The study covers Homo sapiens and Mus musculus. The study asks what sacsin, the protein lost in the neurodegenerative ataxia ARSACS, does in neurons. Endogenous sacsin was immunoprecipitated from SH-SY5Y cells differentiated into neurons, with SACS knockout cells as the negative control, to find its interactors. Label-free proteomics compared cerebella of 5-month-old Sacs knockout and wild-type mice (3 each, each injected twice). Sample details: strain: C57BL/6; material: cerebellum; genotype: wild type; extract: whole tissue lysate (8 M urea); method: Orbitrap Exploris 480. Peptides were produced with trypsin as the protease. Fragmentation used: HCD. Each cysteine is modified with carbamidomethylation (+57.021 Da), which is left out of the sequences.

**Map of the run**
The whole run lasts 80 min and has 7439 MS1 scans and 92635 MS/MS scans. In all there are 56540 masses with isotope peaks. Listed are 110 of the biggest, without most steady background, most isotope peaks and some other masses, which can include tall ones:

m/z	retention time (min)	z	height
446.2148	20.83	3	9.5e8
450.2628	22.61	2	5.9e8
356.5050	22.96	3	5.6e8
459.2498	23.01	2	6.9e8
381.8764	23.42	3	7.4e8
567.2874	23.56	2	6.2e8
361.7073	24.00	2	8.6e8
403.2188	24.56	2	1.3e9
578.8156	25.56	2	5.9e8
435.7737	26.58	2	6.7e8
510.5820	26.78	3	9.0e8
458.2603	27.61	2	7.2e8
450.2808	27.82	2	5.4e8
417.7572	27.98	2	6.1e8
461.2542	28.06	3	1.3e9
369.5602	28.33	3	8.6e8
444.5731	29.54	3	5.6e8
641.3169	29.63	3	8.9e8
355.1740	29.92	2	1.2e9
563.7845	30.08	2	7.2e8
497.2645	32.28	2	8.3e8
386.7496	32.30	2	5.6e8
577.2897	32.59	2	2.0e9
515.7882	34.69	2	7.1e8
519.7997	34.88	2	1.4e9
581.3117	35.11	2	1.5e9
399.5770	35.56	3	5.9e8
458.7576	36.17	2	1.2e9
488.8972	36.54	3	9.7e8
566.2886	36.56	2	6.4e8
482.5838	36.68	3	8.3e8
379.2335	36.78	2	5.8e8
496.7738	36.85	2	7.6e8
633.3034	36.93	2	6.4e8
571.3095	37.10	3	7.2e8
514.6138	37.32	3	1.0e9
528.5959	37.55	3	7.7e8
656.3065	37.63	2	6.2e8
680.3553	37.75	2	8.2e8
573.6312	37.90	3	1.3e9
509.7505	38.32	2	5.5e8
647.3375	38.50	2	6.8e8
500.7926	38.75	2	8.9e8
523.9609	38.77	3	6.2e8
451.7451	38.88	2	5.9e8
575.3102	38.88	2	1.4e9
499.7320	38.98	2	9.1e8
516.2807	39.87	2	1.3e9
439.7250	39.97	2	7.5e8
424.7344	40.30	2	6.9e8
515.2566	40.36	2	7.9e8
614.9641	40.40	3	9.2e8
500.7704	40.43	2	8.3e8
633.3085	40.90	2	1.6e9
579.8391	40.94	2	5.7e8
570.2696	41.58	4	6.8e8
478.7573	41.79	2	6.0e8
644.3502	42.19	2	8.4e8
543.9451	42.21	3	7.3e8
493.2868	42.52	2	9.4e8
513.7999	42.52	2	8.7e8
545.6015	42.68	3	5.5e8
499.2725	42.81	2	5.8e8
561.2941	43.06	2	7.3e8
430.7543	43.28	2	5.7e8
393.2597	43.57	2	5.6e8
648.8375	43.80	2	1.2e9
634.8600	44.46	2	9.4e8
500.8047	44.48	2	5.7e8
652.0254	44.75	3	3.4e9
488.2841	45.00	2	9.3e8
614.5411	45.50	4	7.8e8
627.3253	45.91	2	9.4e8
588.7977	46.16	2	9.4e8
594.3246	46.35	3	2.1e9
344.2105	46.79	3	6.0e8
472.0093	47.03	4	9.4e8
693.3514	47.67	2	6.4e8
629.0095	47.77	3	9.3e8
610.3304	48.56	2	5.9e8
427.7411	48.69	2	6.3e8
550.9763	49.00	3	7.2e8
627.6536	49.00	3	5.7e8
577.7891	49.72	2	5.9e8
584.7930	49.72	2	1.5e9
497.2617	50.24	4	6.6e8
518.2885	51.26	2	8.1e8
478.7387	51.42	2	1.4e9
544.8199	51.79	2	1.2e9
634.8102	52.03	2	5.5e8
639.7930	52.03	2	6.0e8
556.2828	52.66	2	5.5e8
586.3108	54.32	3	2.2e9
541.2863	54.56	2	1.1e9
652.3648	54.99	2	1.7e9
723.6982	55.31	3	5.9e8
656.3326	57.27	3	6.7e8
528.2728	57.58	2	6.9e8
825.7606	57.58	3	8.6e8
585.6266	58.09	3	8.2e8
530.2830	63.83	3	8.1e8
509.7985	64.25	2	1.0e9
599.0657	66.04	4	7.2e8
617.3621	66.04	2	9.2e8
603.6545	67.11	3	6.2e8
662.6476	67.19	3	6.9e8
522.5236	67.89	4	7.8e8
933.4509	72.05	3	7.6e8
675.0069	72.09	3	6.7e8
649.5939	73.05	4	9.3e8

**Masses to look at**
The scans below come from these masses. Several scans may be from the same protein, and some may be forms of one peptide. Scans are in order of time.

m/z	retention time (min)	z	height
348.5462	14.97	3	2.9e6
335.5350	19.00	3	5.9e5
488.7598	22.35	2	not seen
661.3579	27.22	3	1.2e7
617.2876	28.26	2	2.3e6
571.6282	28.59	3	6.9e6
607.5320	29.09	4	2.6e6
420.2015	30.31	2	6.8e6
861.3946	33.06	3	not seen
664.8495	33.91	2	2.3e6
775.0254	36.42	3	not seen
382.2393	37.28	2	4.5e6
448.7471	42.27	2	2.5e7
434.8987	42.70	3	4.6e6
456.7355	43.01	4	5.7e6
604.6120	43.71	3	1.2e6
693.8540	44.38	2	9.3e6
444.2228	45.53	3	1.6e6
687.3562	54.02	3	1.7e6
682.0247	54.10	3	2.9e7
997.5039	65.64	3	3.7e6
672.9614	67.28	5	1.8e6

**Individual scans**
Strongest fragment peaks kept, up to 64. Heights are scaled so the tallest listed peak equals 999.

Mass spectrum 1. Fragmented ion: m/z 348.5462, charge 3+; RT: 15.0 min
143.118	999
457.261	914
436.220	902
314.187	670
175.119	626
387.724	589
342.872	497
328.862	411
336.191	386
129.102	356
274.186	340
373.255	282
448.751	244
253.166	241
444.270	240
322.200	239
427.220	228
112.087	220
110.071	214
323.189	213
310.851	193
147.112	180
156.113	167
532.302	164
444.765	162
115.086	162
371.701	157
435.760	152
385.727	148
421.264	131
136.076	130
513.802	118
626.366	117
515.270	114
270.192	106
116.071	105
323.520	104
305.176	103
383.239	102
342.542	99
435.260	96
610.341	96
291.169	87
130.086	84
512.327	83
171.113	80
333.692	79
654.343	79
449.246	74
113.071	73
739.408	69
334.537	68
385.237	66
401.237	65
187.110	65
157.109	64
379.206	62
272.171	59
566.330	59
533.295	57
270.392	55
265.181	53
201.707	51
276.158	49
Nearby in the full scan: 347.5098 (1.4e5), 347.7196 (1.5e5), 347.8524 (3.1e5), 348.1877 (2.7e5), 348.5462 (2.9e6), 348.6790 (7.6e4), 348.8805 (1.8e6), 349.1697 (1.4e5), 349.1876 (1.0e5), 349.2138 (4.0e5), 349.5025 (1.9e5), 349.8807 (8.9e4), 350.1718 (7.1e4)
Top candidate: IRMNRVVR
Match confidence: very high
From: Transitional endoplasmic reticulum ATPase (Vcp, Q01853)
Explained peaks:
457.261,y7-NH3^2
175.119,y1
387.724,y6^2
342.872,parent-NH3^3
336.191,b5^2
274.186,y2
373.255,y3
253.166,b2-NH3
322.200,y5^2
112.087,imm(R-NH3)
310.851,y7^3
385.727,b6^2
626.366,y5-NH3
515.270,b4
270.192,b2
342.542,parent-H2O^3
435.260,b7^2
512.327,y4-NH3
654.343,b5-NH3
401.237,b3
157.109,y1-H2O
379.206,y6-NH3^2
265.181,y4^2

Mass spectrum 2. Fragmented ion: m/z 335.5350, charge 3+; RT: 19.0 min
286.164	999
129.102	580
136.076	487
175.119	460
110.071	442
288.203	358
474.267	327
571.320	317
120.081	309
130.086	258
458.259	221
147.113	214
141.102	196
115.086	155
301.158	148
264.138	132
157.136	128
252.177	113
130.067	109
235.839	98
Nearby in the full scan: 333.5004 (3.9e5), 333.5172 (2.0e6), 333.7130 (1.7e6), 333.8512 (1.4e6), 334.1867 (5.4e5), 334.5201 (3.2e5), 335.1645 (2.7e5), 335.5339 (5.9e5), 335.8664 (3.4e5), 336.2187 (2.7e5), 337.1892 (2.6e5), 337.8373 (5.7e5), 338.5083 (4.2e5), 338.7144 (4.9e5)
Top candidate: no confident match

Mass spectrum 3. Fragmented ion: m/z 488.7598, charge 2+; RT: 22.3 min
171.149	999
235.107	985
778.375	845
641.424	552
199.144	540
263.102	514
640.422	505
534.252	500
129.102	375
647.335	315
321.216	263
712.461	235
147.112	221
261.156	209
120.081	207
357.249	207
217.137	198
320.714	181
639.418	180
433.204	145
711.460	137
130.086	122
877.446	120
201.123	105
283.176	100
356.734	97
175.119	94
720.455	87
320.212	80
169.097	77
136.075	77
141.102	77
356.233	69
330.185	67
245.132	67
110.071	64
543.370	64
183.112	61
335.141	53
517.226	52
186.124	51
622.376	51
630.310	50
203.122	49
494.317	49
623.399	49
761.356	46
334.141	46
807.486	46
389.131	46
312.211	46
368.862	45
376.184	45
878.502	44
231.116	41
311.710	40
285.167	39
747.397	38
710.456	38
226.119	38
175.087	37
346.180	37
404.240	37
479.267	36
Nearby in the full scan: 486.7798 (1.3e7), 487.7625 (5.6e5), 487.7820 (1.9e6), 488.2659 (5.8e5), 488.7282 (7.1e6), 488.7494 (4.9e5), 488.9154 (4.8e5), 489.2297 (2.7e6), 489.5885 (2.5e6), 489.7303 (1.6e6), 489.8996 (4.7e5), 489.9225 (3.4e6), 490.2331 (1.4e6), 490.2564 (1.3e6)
Top candidate: VVMITGDNK
Match confidence: very high
From: Sarcoplasmic/endoplasmic reticulum calcium ATPase 3 (Atp2a3, Q64518)
Explained peaks:
171.149,a2
778.375,y7
199.144,b2
534.252,y5
129.102,y1-H2O
647.335,y6
147.112,y1
261.156,y2
433.204,y4
130.086,y1-NH3
877.446,y8
330.185,b3
517.226,y5-NH3
630.310,y6-NH3
761.356,y7-NH3
376.184,y3
346.180,int(MIT)

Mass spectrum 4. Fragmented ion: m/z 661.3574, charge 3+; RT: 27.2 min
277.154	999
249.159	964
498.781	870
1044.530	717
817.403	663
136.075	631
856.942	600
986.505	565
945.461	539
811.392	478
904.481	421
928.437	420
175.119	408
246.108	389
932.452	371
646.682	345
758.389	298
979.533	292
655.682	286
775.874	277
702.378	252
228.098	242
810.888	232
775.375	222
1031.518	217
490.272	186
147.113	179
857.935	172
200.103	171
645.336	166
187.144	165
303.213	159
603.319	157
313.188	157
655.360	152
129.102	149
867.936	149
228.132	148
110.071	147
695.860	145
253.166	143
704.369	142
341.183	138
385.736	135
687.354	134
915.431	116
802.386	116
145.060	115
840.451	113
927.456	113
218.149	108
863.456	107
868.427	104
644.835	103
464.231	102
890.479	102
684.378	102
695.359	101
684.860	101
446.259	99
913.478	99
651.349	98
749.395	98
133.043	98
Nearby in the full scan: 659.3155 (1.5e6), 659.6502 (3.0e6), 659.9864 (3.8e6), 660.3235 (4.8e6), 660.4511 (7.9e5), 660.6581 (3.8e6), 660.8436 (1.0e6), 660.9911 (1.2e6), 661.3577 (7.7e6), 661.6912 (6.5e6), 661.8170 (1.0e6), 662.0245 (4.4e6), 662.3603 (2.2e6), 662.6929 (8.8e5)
Top candidate: IRSQMAAVEPERTPLQR
Match confidence: very high
From: Sarcoplasmic/endoplasmic reticulum calcium ATPase 3 (Atp2a3, Q64518)
Explained peaks:
498.781,y8^2
856.942,y15^2
986.505,b9
904.481,b16^2
175.119,y1
758.389,b7
979.533,y8-NH3
655.682,parent-NH3^3
490.272,y8-NH3^2
655.360,parent-H2O^3
253.166,b2-NH3
385.736,y6^2
687.354,b6
840.451,b15^2
684.860,b12^2
749.395,y13^2
Another precursor seems to contribute: YLVQDGAQVEAK, 2+, precursor 660.84. Ions: y1 147.113, y2 218.149, b2 277.154, y4 446.259, y7 702.378, y8 817.403, y9 945.461, y10 1044.530

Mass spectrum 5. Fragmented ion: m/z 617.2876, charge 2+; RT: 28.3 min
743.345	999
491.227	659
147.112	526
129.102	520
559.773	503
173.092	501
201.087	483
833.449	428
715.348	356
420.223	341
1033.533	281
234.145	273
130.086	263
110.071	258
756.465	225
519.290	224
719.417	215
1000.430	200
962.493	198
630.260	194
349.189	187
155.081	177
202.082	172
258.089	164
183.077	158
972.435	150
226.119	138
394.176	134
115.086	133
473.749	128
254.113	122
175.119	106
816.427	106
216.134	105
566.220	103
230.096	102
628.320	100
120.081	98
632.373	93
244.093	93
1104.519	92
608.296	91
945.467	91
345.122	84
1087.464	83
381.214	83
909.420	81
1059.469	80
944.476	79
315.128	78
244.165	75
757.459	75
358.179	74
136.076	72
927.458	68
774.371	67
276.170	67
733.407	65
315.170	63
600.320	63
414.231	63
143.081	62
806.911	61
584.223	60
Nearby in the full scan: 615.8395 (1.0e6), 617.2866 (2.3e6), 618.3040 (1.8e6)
Top candidate: DGDRWIPCSK
Match confidence: very high
From: Disintegrin and metalloproteinase domain-containing protein 23 (Adam23, Q9R1V7)
Explained peaks:
743.345,b6
491.227,y4
147.112,y1
129.102,y1-H2O
559.773,y9^2
715.348,a6
234.145,y2
130.086,y1-NH3
1000.430,b8
630.260,b5
972.435,a8
394.176,y3
473.749,y7^2
216.134,y2-H2O
345.122,int(PCS)
1087.464,b9
1059.469,a9

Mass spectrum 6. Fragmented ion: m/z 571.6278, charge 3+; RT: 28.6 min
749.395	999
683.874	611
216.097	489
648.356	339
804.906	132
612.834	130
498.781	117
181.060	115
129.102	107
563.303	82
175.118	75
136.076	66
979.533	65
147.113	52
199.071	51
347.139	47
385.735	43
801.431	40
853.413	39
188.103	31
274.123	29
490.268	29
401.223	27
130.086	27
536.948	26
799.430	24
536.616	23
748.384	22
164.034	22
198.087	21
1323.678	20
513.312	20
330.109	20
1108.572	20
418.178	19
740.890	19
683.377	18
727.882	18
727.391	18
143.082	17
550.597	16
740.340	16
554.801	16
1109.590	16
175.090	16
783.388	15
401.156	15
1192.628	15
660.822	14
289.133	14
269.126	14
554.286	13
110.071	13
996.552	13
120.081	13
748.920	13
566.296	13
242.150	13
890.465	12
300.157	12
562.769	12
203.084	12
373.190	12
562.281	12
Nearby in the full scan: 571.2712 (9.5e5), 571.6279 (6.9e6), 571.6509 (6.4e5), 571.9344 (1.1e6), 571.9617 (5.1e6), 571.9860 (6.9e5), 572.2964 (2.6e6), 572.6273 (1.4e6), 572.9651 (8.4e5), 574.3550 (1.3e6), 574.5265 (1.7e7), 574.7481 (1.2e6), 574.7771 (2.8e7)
Relative to scan 4, this peptide measures about 269.19 Da lighter. Shared peaks include scan 4's y1, y6^2, y8^2 and y13^2.
Top candidate: SQMAAVEPERTPLQR
Match confidence: very high
From: Sarcoplasmic/endoplasmic reticulum calcium ATPase 3 (Atp2a3, Q64518)
Explained peaks:
749.395,y13^2
683.874,y12^2
216.097,b2
648.356,y11^2
804.906,y14-NH3^2
612.834,y10^2
498.781,y8^2
563.303,y9^2
175.118,y1
979.533,y8-NH3
199.071,b2-NH3
347.139,b3
385.735,y6^2
188.103,a2
274.123,int(MAA)
490.268,y8-NH3^2
198.087,b2-H2O
513.312,y4
330.109,b3-NH3
1108.572,y9-NH3
418.178,b4
143.082,int(AA)
175.090,int(MA-CO)
996.552,y8
242.150,int(LQ)
300.157,int(AVE)
203.084,int(MA)
373.190,int(MAAV)

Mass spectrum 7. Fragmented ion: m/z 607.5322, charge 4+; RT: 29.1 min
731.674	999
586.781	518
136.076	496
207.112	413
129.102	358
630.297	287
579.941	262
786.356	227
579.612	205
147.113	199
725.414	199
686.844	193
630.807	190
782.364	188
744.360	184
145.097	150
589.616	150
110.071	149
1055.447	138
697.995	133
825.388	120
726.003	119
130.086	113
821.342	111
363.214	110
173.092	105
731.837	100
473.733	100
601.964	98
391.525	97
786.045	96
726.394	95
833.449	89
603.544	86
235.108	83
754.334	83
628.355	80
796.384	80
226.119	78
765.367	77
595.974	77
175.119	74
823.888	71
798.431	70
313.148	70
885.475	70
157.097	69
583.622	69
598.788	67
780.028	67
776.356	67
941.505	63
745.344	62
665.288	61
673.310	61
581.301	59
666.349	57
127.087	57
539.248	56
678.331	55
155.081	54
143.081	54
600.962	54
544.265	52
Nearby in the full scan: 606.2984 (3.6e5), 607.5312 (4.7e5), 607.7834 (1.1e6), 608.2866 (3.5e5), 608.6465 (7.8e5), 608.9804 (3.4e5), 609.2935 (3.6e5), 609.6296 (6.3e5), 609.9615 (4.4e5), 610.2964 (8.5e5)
Top candidate: AYTGREFDDLSPEQQRQACR
Match confidence: very high
From: Sarcoplasmic/endoplasmic reticulum calcium ATPase 3 (Atp2a3, Q64518)
Explained peaks:
731.674,y18^3
586.781,y9^2
136.076,imm(Y)
207.112,a2
630.297,y10^2
686.844,y11^2
744.360,y12^2
1055.447,b9
697.995,y17^3
825.388,b7
473.733,y7^2
391.525,y9^3
786.045,y19^3
235.108,b2
175.119,y1
673.310,y5-NH3
678.331,b6

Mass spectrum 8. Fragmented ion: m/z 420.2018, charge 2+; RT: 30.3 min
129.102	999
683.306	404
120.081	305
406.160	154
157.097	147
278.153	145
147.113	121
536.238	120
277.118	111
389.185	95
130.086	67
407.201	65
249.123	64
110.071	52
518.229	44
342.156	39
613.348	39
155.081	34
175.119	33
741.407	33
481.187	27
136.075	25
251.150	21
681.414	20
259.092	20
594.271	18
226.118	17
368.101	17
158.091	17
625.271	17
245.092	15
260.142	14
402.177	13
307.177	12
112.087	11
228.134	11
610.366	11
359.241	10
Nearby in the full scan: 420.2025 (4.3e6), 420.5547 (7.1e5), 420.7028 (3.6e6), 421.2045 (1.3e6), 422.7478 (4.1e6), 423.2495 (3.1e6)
Top candidate: GVFEEMK
Match confidence: very high
From: Disintegrin and metalloproteinase domain-containing protein 23 (Adam23, Q9R1V7)
Explained peaks:
129.102,a2
683.306,y5
120.081,imm(F)
406.160,int(FEE)
157.097,b2
278.153,y2
147.113,y1
536.238,y4
277.118,int(FE)
389.185,y3-H2O
130.086,y1-NH3
249.123,int(FE-CO)
518.229,y4-H2O
342.156,y5^2
259.092,int(EE)
260.142,y2-H2O

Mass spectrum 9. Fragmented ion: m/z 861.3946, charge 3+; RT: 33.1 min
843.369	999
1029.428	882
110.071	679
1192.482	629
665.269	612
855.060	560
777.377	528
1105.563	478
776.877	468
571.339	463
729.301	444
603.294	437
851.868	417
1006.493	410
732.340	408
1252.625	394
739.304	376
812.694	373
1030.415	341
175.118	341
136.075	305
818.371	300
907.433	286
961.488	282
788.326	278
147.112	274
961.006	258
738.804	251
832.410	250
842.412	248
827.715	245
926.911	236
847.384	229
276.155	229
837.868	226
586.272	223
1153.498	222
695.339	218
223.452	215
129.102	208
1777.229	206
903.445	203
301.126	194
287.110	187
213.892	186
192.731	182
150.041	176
Top candidate: RDNEVDGQDYHFVVSREQMEK isolated at M+1
Match confidence: high
From: Disks large homolog 3 (Dlg3, P70175)
Explained peaks:
1029.428,b9
110.071,imm(H)
1192.482,b10
665.269,b11^2
855.060,parent-H2O^3
777.377,y12^2 13C
1105.563,y9
776.877,y12^2
729.301,b6
1006.493,y8
1252.625,y10
739.304,b12^2 13C
136.075,imm(Y)
907.433,y7
788.326,b13^2
147.112,y1
738.804,b12^2
276.155,y2
837.868,b14^2
1153.498,b19^2
695.339,y11^2
129.102,y1-H2O
301.126,int(YH)

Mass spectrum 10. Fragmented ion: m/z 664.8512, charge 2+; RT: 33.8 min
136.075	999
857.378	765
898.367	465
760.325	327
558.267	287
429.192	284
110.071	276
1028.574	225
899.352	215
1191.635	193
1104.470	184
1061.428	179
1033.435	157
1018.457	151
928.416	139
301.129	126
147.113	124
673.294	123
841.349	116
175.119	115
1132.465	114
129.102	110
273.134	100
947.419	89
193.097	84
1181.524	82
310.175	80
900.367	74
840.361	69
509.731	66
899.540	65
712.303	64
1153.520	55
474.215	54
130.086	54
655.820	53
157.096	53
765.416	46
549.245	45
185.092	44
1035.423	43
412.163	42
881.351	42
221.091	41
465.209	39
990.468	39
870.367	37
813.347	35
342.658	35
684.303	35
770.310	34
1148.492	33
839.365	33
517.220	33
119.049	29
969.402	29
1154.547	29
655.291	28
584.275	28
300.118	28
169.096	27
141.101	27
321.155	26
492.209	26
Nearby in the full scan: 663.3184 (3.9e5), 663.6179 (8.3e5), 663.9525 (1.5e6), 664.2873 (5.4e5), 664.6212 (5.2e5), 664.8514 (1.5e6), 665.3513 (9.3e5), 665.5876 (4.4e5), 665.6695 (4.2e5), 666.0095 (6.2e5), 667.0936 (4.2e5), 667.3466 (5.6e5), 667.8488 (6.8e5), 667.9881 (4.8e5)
Top candidate: HYEGAEQILIR
Match confidence: very high
From: L-fucose kinase (Fcsk, Q7TMC8)
Explained peaks:
136.075,imm(Y)
110.071,imm(H)
1028.574,y9
1191.635,y10
928.416,b8
301.129,b2
175.119,y1
273.134,a2
412.163,b3-H2O
Another precursor seems to contribute: YRDNYEGYAPSDGYYR, 3+, precursor 663.62. Ions: b4 549.245, y4 558.267, y5 673.294, b5 712.303, y6 760.325, b6 841.349, y7 857.378, b7 898.367, b8 1061.428, b9 1132.465

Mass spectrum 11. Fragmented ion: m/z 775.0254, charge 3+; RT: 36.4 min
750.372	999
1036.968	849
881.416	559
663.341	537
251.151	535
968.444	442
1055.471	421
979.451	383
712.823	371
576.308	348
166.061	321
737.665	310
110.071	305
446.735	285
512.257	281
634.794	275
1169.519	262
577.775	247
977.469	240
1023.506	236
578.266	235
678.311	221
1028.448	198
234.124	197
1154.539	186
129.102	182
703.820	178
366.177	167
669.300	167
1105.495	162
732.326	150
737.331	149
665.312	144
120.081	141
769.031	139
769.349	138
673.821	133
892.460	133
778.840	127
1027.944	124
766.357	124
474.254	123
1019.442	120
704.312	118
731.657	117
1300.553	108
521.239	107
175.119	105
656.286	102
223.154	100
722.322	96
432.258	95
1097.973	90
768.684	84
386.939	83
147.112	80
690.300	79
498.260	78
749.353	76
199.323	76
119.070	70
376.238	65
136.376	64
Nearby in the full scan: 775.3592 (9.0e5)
Top candidate: IHDLREQMMNSSMSSGSGSLR
Match confidence: very high
From: Disks large homolog 3 (Dlg3, P70175)
Explained peaks:
750.372,y8
1036.968,y19^2
881.416,y9
663.341,y7
251.151,b2
968.444,y10
1055.471,y11
979.451,y18^2
712.823,b12-H2O^2
576.308,y6
737.665,y20^3 13C
110.071,imm(H)
446.735,b7^2
512.257,b8^2
634.794,b10^2
1169.519,y12
577.775,b9^2
1023.506,b8
678.311,b11^2
1028.448,y19-NH3^2
1154.539,b9
366.177,b3
669.300,b11-H2O^2
1105.495,y20^2
737.331,y20^3
769.031,parent-H2O^3
769.349,parent-NH3^3
892.460,b7
778.840,b13-NH3^2
1027.944,y19-H2O^2
1300.553,y13
175.119,y1
223.154,a2
432.258,y4

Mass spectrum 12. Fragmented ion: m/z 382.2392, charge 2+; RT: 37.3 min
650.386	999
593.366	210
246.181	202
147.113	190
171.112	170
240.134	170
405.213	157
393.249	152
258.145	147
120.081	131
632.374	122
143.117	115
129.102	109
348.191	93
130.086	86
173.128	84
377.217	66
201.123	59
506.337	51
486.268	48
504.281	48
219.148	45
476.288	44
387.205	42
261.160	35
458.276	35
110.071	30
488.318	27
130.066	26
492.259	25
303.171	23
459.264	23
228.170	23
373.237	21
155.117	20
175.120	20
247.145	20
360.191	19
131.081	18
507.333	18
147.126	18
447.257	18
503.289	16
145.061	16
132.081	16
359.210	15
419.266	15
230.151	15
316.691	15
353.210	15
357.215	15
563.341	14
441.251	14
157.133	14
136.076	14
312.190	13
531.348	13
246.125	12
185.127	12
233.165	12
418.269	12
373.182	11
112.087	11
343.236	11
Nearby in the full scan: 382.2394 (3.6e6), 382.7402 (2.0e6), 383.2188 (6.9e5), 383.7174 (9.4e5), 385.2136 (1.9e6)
Top candidate: LGSLFVK
Match confidence: high
From: Triple functional domain protein (Trio, Q0KL02) (or a close relative)
Explained peaks:
650.386,y6
593.366,y5
246.181,y2
147.113,y1
171.112,b2
240.134,b3-H2O
405.213,int(GSLF)
393.249,y3
258.145,b3
120.081,imm(F)
632.374,y6-H2O
143.117,a2
129.102,y1-H2O
348.191,int(SLF)
130.086,y1-NH3
173.128,int(SL-CO)
201.123,int(SL)
506.337,y4
219.148,int(FV-CO)
261.160,int(LF)
228.170,y2-H2O
373.237,parent-H2O^2
247.145,int(FV)
447.257,int(SLFV)
145.061,int(GS)
230.151,a3
316.691,y6-H2O^2
233.165,int(LF-CO)

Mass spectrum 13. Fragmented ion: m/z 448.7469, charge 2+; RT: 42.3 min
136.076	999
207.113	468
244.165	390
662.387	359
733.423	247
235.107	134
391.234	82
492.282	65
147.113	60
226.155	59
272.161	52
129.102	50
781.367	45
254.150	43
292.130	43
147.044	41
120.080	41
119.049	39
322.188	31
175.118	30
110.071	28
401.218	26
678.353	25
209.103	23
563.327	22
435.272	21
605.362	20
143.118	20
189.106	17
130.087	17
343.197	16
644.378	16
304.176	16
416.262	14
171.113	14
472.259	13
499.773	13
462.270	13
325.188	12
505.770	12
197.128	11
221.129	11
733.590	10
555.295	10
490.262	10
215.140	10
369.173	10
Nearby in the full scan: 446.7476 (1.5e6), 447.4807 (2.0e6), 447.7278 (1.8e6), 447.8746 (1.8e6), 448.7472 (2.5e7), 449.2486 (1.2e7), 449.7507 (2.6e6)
Top candidate: YAGLTFPK
Match confidence: very high
From: Mitogen-activated protein kinase 10 (Mapk10, Q61831)
Explained peaks:
136.076,imm(Y)
207.113,a2
244.165,y2
662.387,y6
733.423,y7
235.107,b2
391.234,y3
492.282,y4
147.113,y1
226.155,y2-H2O
272.161,int(GLT)
129.102,y1-H2O
254.150,int(GLT-H2O)
292.130,b3
120.080,imm(F)
605.362,y5
143.118,int(GL-CO)
130.087,y1-NH3
343.197,int(AGLT)
644.378,y6-H2O
171.113,int(GL)
197.128,int(LT-H2O)
215.140,int(LT)

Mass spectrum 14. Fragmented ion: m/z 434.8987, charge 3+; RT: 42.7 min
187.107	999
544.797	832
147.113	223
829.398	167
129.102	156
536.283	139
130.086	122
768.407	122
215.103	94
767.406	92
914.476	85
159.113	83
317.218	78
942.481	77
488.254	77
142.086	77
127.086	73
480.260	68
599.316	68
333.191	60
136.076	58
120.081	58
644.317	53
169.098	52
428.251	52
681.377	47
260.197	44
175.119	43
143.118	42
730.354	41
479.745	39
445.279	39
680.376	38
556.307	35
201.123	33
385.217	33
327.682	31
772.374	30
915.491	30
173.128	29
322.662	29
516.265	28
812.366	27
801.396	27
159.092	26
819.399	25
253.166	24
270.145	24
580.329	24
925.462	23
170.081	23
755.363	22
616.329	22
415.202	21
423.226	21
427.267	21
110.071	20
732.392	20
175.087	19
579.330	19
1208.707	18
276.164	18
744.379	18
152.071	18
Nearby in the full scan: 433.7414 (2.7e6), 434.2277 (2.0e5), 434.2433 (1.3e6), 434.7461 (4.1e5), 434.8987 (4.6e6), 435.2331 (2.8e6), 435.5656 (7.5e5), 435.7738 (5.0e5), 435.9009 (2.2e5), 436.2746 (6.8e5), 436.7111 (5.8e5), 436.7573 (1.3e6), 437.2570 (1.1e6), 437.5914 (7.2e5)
Top candidate: DVLRDMQQGLK
Match confidence: very high
From: Transmembrane and coiled-coil domains protein 2 (Tmcc2, Q80W04)
Explained peaks:
187.107,a2
544.797,y9^2
147.113,y1
129.102,y1-H2O
536.283,y9-NH3^2
130.086,y1-NH3
215.103,b2
159.113,y3^2
317.218,y3
488.254,y8^2
599.316,b5
428.251,y4-NH3
260.197,y2
730.354,b6
479.745,y8-NH3^2
445.279,y4
556.307,y5-NH3
385.217,int(LRD)
801.396,y7-H2O
819.399,y7
427.267,y4-H2O

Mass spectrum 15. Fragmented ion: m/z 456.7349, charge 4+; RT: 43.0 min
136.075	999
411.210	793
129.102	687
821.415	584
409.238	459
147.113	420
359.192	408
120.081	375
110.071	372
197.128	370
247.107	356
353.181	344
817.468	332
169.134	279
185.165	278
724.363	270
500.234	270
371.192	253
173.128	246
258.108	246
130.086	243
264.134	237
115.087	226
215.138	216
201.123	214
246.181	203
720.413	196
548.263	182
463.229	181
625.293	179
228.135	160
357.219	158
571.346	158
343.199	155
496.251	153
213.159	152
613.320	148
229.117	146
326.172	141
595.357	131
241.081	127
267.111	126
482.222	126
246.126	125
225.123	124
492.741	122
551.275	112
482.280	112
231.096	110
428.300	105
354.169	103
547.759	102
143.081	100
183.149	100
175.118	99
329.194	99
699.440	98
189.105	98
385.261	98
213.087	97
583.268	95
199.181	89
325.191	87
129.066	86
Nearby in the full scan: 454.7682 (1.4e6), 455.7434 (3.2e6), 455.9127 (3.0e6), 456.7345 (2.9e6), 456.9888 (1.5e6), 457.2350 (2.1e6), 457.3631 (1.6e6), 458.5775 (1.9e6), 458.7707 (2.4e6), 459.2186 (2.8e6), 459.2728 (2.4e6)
Top candidate: ELQELVQYPVEHPDK
Match confidence: very high
From: Transitional endoplasmic reticulum ATPase (Vcp, Q01853)
Explained peaks:
136.075,imm(Y)
411.210,y7^2
129.102,y1-H2O
821.415,y7
147.113,y1
359.192,y3
110.071,imm(H)
197.128,int(PV)
353.181,b3-H2O
169.134,int(PV-CO)
185.165,int(LV-CO)
724.363,y6
500.234,b4
371.192,b3
258.108,int(QE)
130.086,y1-NH3
215.138,a2
201.123,int(VE-CO)
548.263,y9-NH3^2
463.229,int(PVEH)
625.293,y5
228.135,int(VQ)
343.199,a3
496.251,y4
213.159,int(LV)
613.320,b5
229.117,int(VE)
326.172,int(PVE)
267.111,int(EH)
482.222,b4-H2O
225.123,b2-H2O
492.741,y8^2
354.169,b3-NH3
213.087,int(PD)

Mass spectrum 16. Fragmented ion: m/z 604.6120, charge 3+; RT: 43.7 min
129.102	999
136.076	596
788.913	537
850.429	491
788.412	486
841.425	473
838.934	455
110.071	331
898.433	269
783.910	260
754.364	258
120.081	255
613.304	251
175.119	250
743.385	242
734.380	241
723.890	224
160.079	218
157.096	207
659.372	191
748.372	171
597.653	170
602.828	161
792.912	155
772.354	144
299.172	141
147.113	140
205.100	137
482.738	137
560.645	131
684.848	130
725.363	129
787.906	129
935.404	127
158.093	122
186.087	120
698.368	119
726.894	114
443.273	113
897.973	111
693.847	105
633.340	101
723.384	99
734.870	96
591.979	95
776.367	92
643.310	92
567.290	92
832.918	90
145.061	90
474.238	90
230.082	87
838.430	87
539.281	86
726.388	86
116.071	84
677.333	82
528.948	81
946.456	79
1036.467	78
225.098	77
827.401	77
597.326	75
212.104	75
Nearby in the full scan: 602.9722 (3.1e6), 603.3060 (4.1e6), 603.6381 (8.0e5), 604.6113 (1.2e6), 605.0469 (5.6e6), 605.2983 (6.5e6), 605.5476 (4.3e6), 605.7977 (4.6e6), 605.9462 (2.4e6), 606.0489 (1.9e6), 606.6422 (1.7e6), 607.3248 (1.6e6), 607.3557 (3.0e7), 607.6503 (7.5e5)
Top candidate: VRENNYTYEFDFSK
Match confidence: high
From: tRNA (guanine(37)-N(1))-methyltransferase (Trmt5, Q9D0C4)
Explained peaks:
129.102,y1-H2O
136.076,imm(Y)
120.081,b2-NH3^2
613.304,b5
748.372,a6
772.354,y6
147.113,y1
935.404,y7
776.367,b6
643.310,y5
1036.467,y8

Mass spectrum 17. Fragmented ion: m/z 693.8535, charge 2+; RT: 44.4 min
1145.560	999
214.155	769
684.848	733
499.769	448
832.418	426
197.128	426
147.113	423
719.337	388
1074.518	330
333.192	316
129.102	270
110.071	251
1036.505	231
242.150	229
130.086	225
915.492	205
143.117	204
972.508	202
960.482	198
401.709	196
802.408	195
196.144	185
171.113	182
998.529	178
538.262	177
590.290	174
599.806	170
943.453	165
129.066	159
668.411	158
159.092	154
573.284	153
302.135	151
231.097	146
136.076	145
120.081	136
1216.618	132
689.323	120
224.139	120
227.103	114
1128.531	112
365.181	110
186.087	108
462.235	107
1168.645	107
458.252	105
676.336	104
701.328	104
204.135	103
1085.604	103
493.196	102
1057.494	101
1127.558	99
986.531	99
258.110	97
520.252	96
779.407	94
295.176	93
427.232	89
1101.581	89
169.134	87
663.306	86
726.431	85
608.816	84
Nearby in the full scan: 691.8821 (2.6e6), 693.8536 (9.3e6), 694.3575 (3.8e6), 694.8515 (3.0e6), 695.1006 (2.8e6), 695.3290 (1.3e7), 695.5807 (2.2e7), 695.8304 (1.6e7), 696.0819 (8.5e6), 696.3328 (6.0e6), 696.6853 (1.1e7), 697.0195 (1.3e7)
Top candidate: QIANQLEQEWK
Match confidence: very high
From: Triple functional domain protein (Trio, Q0KL02)
Explained peaks:
1145.560,y9
214.155,a2
684.848,parent-H2O^2
832.418,y6
147.113,y1
719.337,y5
1074.518,y8
333.192,y2
129.102,y1-H2O
1036.505,b9-H2O
242.150,b2
130.086,y1-NH3
960.482,y7
538.262,b5-NH3
590.290,y4
943.453,y7-NH3
159.092,imm(W)
573.284,y9^2
224.139,b2-H2O
1128.531,y9-NH3
186.087,int(AN)
462.235,y3
701.328,y5-H2O
1057.494,y8-NH3
1127.558,y9-H2O
258.110,int(EQ)
779.407,b7-H2O
295.176,b3-H2O
427.232,b4

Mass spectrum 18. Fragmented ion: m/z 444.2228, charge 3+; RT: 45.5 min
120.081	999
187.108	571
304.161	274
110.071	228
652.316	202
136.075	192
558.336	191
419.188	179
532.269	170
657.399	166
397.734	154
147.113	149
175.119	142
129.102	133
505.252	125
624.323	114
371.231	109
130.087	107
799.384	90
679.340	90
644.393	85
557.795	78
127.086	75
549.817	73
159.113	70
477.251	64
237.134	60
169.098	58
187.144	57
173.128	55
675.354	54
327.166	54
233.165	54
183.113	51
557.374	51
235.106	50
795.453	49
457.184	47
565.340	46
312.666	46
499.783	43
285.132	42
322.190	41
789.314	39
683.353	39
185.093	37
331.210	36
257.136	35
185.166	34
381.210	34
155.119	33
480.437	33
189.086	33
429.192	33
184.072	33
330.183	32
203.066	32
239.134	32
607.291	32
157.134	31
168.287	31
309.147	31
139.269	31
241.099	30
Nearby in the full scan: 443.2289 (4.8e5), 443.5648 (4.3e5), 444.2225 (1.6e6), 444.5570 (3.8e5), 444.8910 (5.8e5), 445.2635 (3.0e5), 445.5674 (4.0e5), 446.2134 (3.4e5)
Top candidate: QRGYFFLDER
Match confidence: very high
From: PDZ and LIM domain protein 4 (Pdlim4, P70271)
Explained peaks:
120.081,imm(F)
304.161,y2
652.316,b5
136.075,imm(Y)
419.188,y3
532.269,y4
175.119,y1
505.252,b4
624.323,a5
799.384,b6
679.340,y5

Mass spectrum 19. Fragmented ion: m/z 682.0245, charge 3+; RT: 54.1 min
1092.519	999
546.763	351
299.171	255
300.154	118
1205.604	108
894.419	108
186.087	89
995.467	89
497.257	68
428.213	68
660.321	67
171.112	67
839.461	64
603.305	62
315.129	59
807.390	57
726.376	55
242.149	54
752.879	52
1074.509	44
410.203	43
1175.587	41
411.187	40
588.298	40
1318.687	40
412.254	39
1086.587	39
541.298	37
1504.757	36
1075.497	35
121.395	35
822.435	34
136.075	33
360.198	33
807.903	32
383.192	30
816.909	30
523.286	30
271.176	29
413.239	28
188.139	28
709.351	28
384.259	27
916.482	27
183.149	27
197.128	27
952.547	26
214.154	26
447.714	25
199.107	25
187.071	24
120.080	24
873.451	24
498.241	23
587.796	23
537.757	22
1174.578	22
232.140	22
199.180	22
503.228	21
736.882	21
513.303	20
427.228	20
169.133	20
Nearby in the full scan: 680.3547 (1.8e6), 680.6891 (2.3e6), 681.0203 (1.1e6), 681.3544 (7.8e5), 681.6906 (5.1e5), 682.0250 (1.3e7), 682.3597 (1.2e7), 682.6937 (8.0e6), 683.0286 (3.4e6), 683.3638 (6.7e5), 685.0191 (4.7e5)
Top candidate: IGQLQGEIIPTSFYHQGR
Match confidence: very high
From: Disintegrin and metalloproteinase domain-containing protein 23 (Adam23, Q9R1V7)
Explained peaks:
1092.519,y9
546.763,y9^2
299.171,b3
300.154,int(GEI)
1205.604,y10
894.419,y7
186.087,int(GQ)
995.467,y8
497.257,y4
428.213,int(LQGE)
660.321,y5
171.112,b2
839.461,b8
603.305,y10^2
315.129,int(QGE)
807.390,y6
726.376,b7
242.149,int(QL)
752.879,y13^2
1074.509,y9-H2O
1318.687,y11
412.254,b4
1504.757,y13
1075.497,y9-NH3
822.435,b8-NH3
136.075,imm(Y)
360.198,y3
807.903,y14-H2O^2
816.909,y14^2
523.286,b5-NH3
271.176,a3
413.239,int(GEII)
709.351,b7-NH3
384.259,a4
952.547,b9
214.154,int(QL-CO)
447.714,y7^2
199.107,int(PT)
187.071,int(GE)
120.080,imm(F)
873.451,y15^2
498.241,y8^2
537.757,y9-H2O^2
232.140,y2
427.228,int(GQLQ)

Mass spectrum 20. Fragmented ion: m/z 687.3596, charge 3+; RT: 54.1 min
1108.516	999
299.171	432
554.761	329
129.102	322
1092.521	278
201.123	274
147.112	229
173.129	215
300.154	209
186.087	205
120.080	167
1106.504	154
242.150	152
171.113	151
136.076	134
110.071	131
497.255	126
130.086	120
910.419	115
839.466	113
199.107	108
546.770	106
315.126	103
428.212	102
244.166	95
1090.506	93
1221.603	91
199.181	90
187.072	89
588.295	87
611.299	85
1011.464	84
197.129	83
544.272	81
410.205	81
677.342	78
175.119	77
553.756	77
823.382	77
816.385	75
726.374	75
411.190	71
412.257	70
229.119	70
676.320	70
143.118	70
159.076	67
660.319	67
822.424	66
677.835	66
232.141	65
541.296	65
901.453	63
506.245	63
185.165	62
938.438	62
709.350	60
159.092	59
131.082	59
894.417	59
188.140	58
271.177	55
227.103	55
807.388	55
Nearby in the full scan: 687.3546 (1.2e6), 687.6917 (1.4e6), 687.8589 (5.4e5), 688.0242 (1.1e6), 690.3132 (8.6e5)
Top candidate: none found

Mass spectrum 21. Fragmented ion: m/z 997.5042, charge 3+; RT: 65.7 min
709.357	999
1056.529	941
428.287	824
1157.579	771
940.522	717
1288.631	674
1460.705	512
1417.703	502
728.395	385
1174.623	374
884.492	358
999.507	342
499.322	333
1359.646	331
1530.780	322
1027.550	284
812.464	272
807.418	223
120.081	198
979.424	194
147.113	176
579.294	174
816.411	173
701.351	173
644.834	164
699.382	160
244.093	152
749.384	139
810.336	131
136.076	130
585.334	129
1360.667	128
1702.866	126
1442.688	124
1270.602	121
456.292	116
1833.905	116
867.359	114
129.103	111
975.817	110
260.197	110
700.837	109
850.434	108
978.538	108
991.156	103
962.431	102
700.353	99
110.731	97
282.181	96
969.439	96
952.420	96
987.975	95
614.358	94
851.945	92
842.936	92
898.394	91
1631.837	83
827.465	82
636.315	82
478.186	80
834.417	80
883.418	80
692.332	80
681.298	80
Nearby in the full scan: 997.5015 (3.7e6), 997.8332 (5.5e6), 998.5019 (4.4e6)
Top candidate: SRIVENLQSFNEITAMTGDGVNDAPALK
Match confidence: very high
From: Sarcoplasmic/endoplasmic reticulum calcium ATPase 3 (Atp2a3, Q64518)
Explained peaks:
709.357,b12^2
1056.529,y11
428.287,y4
1157.579,y12
940.522,b8
1288.631,y13
1460.705,y15
1417.703,b12
728.395,y7
1174.623,b10
884.492,y9
999.507,y10
499.322,y5
1359.646,y14
1530.780,b13
1027.550,b9
812.464,b7
807.418,b14-H2O^2
120.081,imm(F)
147.113,y1
579.294,y12^2
816.411,b14^2
644.834,b11^2
699.382,b6
244.093,int(EN)
585.334,b5
1702.866,b15
1442.688,y15-H2O
1270.602,y13-H2O
456.292,b4
1833.905,b16
129.103,y1-H2O
260.197,y2
700.837,b12-NH3^2
700.353,b12-H2O^2
282.181,int(PAL)
987.975,b18-NH3^2
614.358,y6
851.945,b15^2
842.936,b15-H2O^2
1631.837,b14
827.465,y8
636.315,b11-NH3^2

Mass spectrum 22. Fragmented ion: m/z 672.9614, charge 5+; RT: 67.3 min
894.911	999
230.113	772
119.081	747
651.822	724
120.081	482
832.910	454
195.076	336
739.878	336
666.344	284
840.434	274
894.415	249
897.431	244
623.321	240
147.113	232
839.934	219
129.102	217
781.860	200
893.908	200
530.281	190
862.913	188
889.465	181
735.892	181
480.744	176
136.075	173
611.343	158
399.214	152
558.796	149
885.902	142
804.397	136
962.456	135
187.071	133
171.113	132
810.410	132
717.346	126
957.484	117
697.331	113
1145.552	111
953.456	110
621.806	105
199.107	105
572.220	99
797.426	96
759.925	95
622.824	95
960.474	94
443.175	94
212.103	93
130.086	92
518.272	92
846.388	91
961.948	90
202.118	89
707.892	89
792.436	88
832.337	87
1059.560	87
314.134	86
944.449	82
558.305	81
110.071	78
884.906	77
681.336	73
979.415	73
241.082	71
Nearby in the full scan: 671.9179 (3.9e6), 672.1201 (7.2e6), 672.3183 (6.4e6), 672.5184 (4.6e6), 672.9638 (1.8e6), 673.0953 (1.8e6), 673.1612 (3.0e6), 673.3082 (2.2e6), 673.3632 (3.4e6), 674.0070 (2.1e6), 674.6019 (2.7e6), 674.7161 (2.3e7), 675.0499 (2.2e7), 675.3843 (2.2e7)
Top candidate: RYQNLKPIGSGAQGIVCAAYDAVLDRNVAIK
Match confidence: low
From: Mitogen-activated protein kinase 10 (Mapk10, Q61831), if the peptide is right
Explained peaks:
840.434,y15^2 13C
147.113,y1
839.934,y15^2
129.102,y1-H2O
889.465,y16^2
735.892,b14^2
136.075,imm(Y)
759.925,y14^2
130.086,y1-NH3
792.436,b15^2

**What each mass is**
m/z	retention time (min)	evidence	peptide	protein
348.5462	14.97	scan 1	IRMNRVVR	Vcp
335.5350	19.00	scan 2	unknown	-
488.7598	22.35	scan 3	VVMITGDNK	Atp2a3
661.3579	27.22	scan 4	IRSQMAAVEPERTPLQR	Atp2a3
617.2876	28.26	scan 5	DGDRWIPCSK	Adam23
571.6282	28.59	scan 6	SQMAAVEPERTPLQR	Atp2a3
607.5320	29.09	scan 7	AYTGREFDDLSPEQQRQACR	Atp2a3
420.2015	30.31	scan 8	GVFEEMK	Adam23
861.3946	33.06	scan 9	RDNEVDGQDYHFVVSREQMEK isolated at M+1	Dlg3
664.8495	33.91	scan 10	HYEGAEQILIR	Fcsk
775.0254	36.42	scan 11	IHDLREQMMNSSMSSGSGSLR	Dlg3
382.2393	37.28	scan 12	LGSLFVK	Trio (or a close relative)
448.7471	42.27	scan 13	YAGLTFPK	Mapk10
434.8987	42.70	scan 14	DVLRDMQQGLK	Tmcc2
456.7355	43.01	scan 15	ELQELVQYPVEHPDK	Vcp
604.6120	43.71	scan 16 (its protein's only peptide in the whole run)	VRENNYTYEFDFSK	Trmt5 (rests on one peptide)
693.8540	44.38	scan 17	QIANQLEQEWK	Trio
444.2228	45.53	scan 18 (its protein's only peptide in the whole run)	QRGYFFLDER	Pdlim4 (rests on one peptide)
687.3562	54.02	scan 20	unknown	-
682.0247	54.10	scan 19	IGQLQGEIIPTSFYHQGR	Adam23
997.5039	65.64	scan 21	SRIVENLQSFNEITAMTGDGVNDAPALK	Atp2a3
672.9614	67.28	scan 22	RYQNLKPIGSGAQGIVCAAYDAVLDRNVAIK (uncertain)	Mapk10, if the peptide is right

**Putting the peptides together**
- Scans 1 and 15: 2 peptides of Transitional endoplasmic reticulum ATPase (Vcp, Q01853). These scans cover residues 82-89 and 488-502 of its 806 residues.
- Scans 3, 4, 6, 7 and 21: 5 peptides of Sarcoplasmic/endoplasmic reticulum calcium ATPase 3 (Atp2a3, Q64518). These scans cover residues 235-251, 621-629, 652-671 and 685-712 of its 999 residues.
- Scans 5, 8 and 19: 3 peptides of Disintegrin and metalloproteinase domain-containing protein 23 (Adam23, Q9R1V7). These scans cover residues 290-296, 640-649 and 668-685 of its 829 residues.
- Scans 9 and 11: 2 peptides of Disks large homolog 3 (Dlg3, P70175). These scans cover residues 495-515 and 696-716 of its 849 residues.
- Scans 12 and 17: 2 peptides of Triple functional domain protein (Trio, Q0KL02). These scans cover residues 421-431 and 2044-2050 of its 3102 residues. 1 of the peptides could also come from a close relative.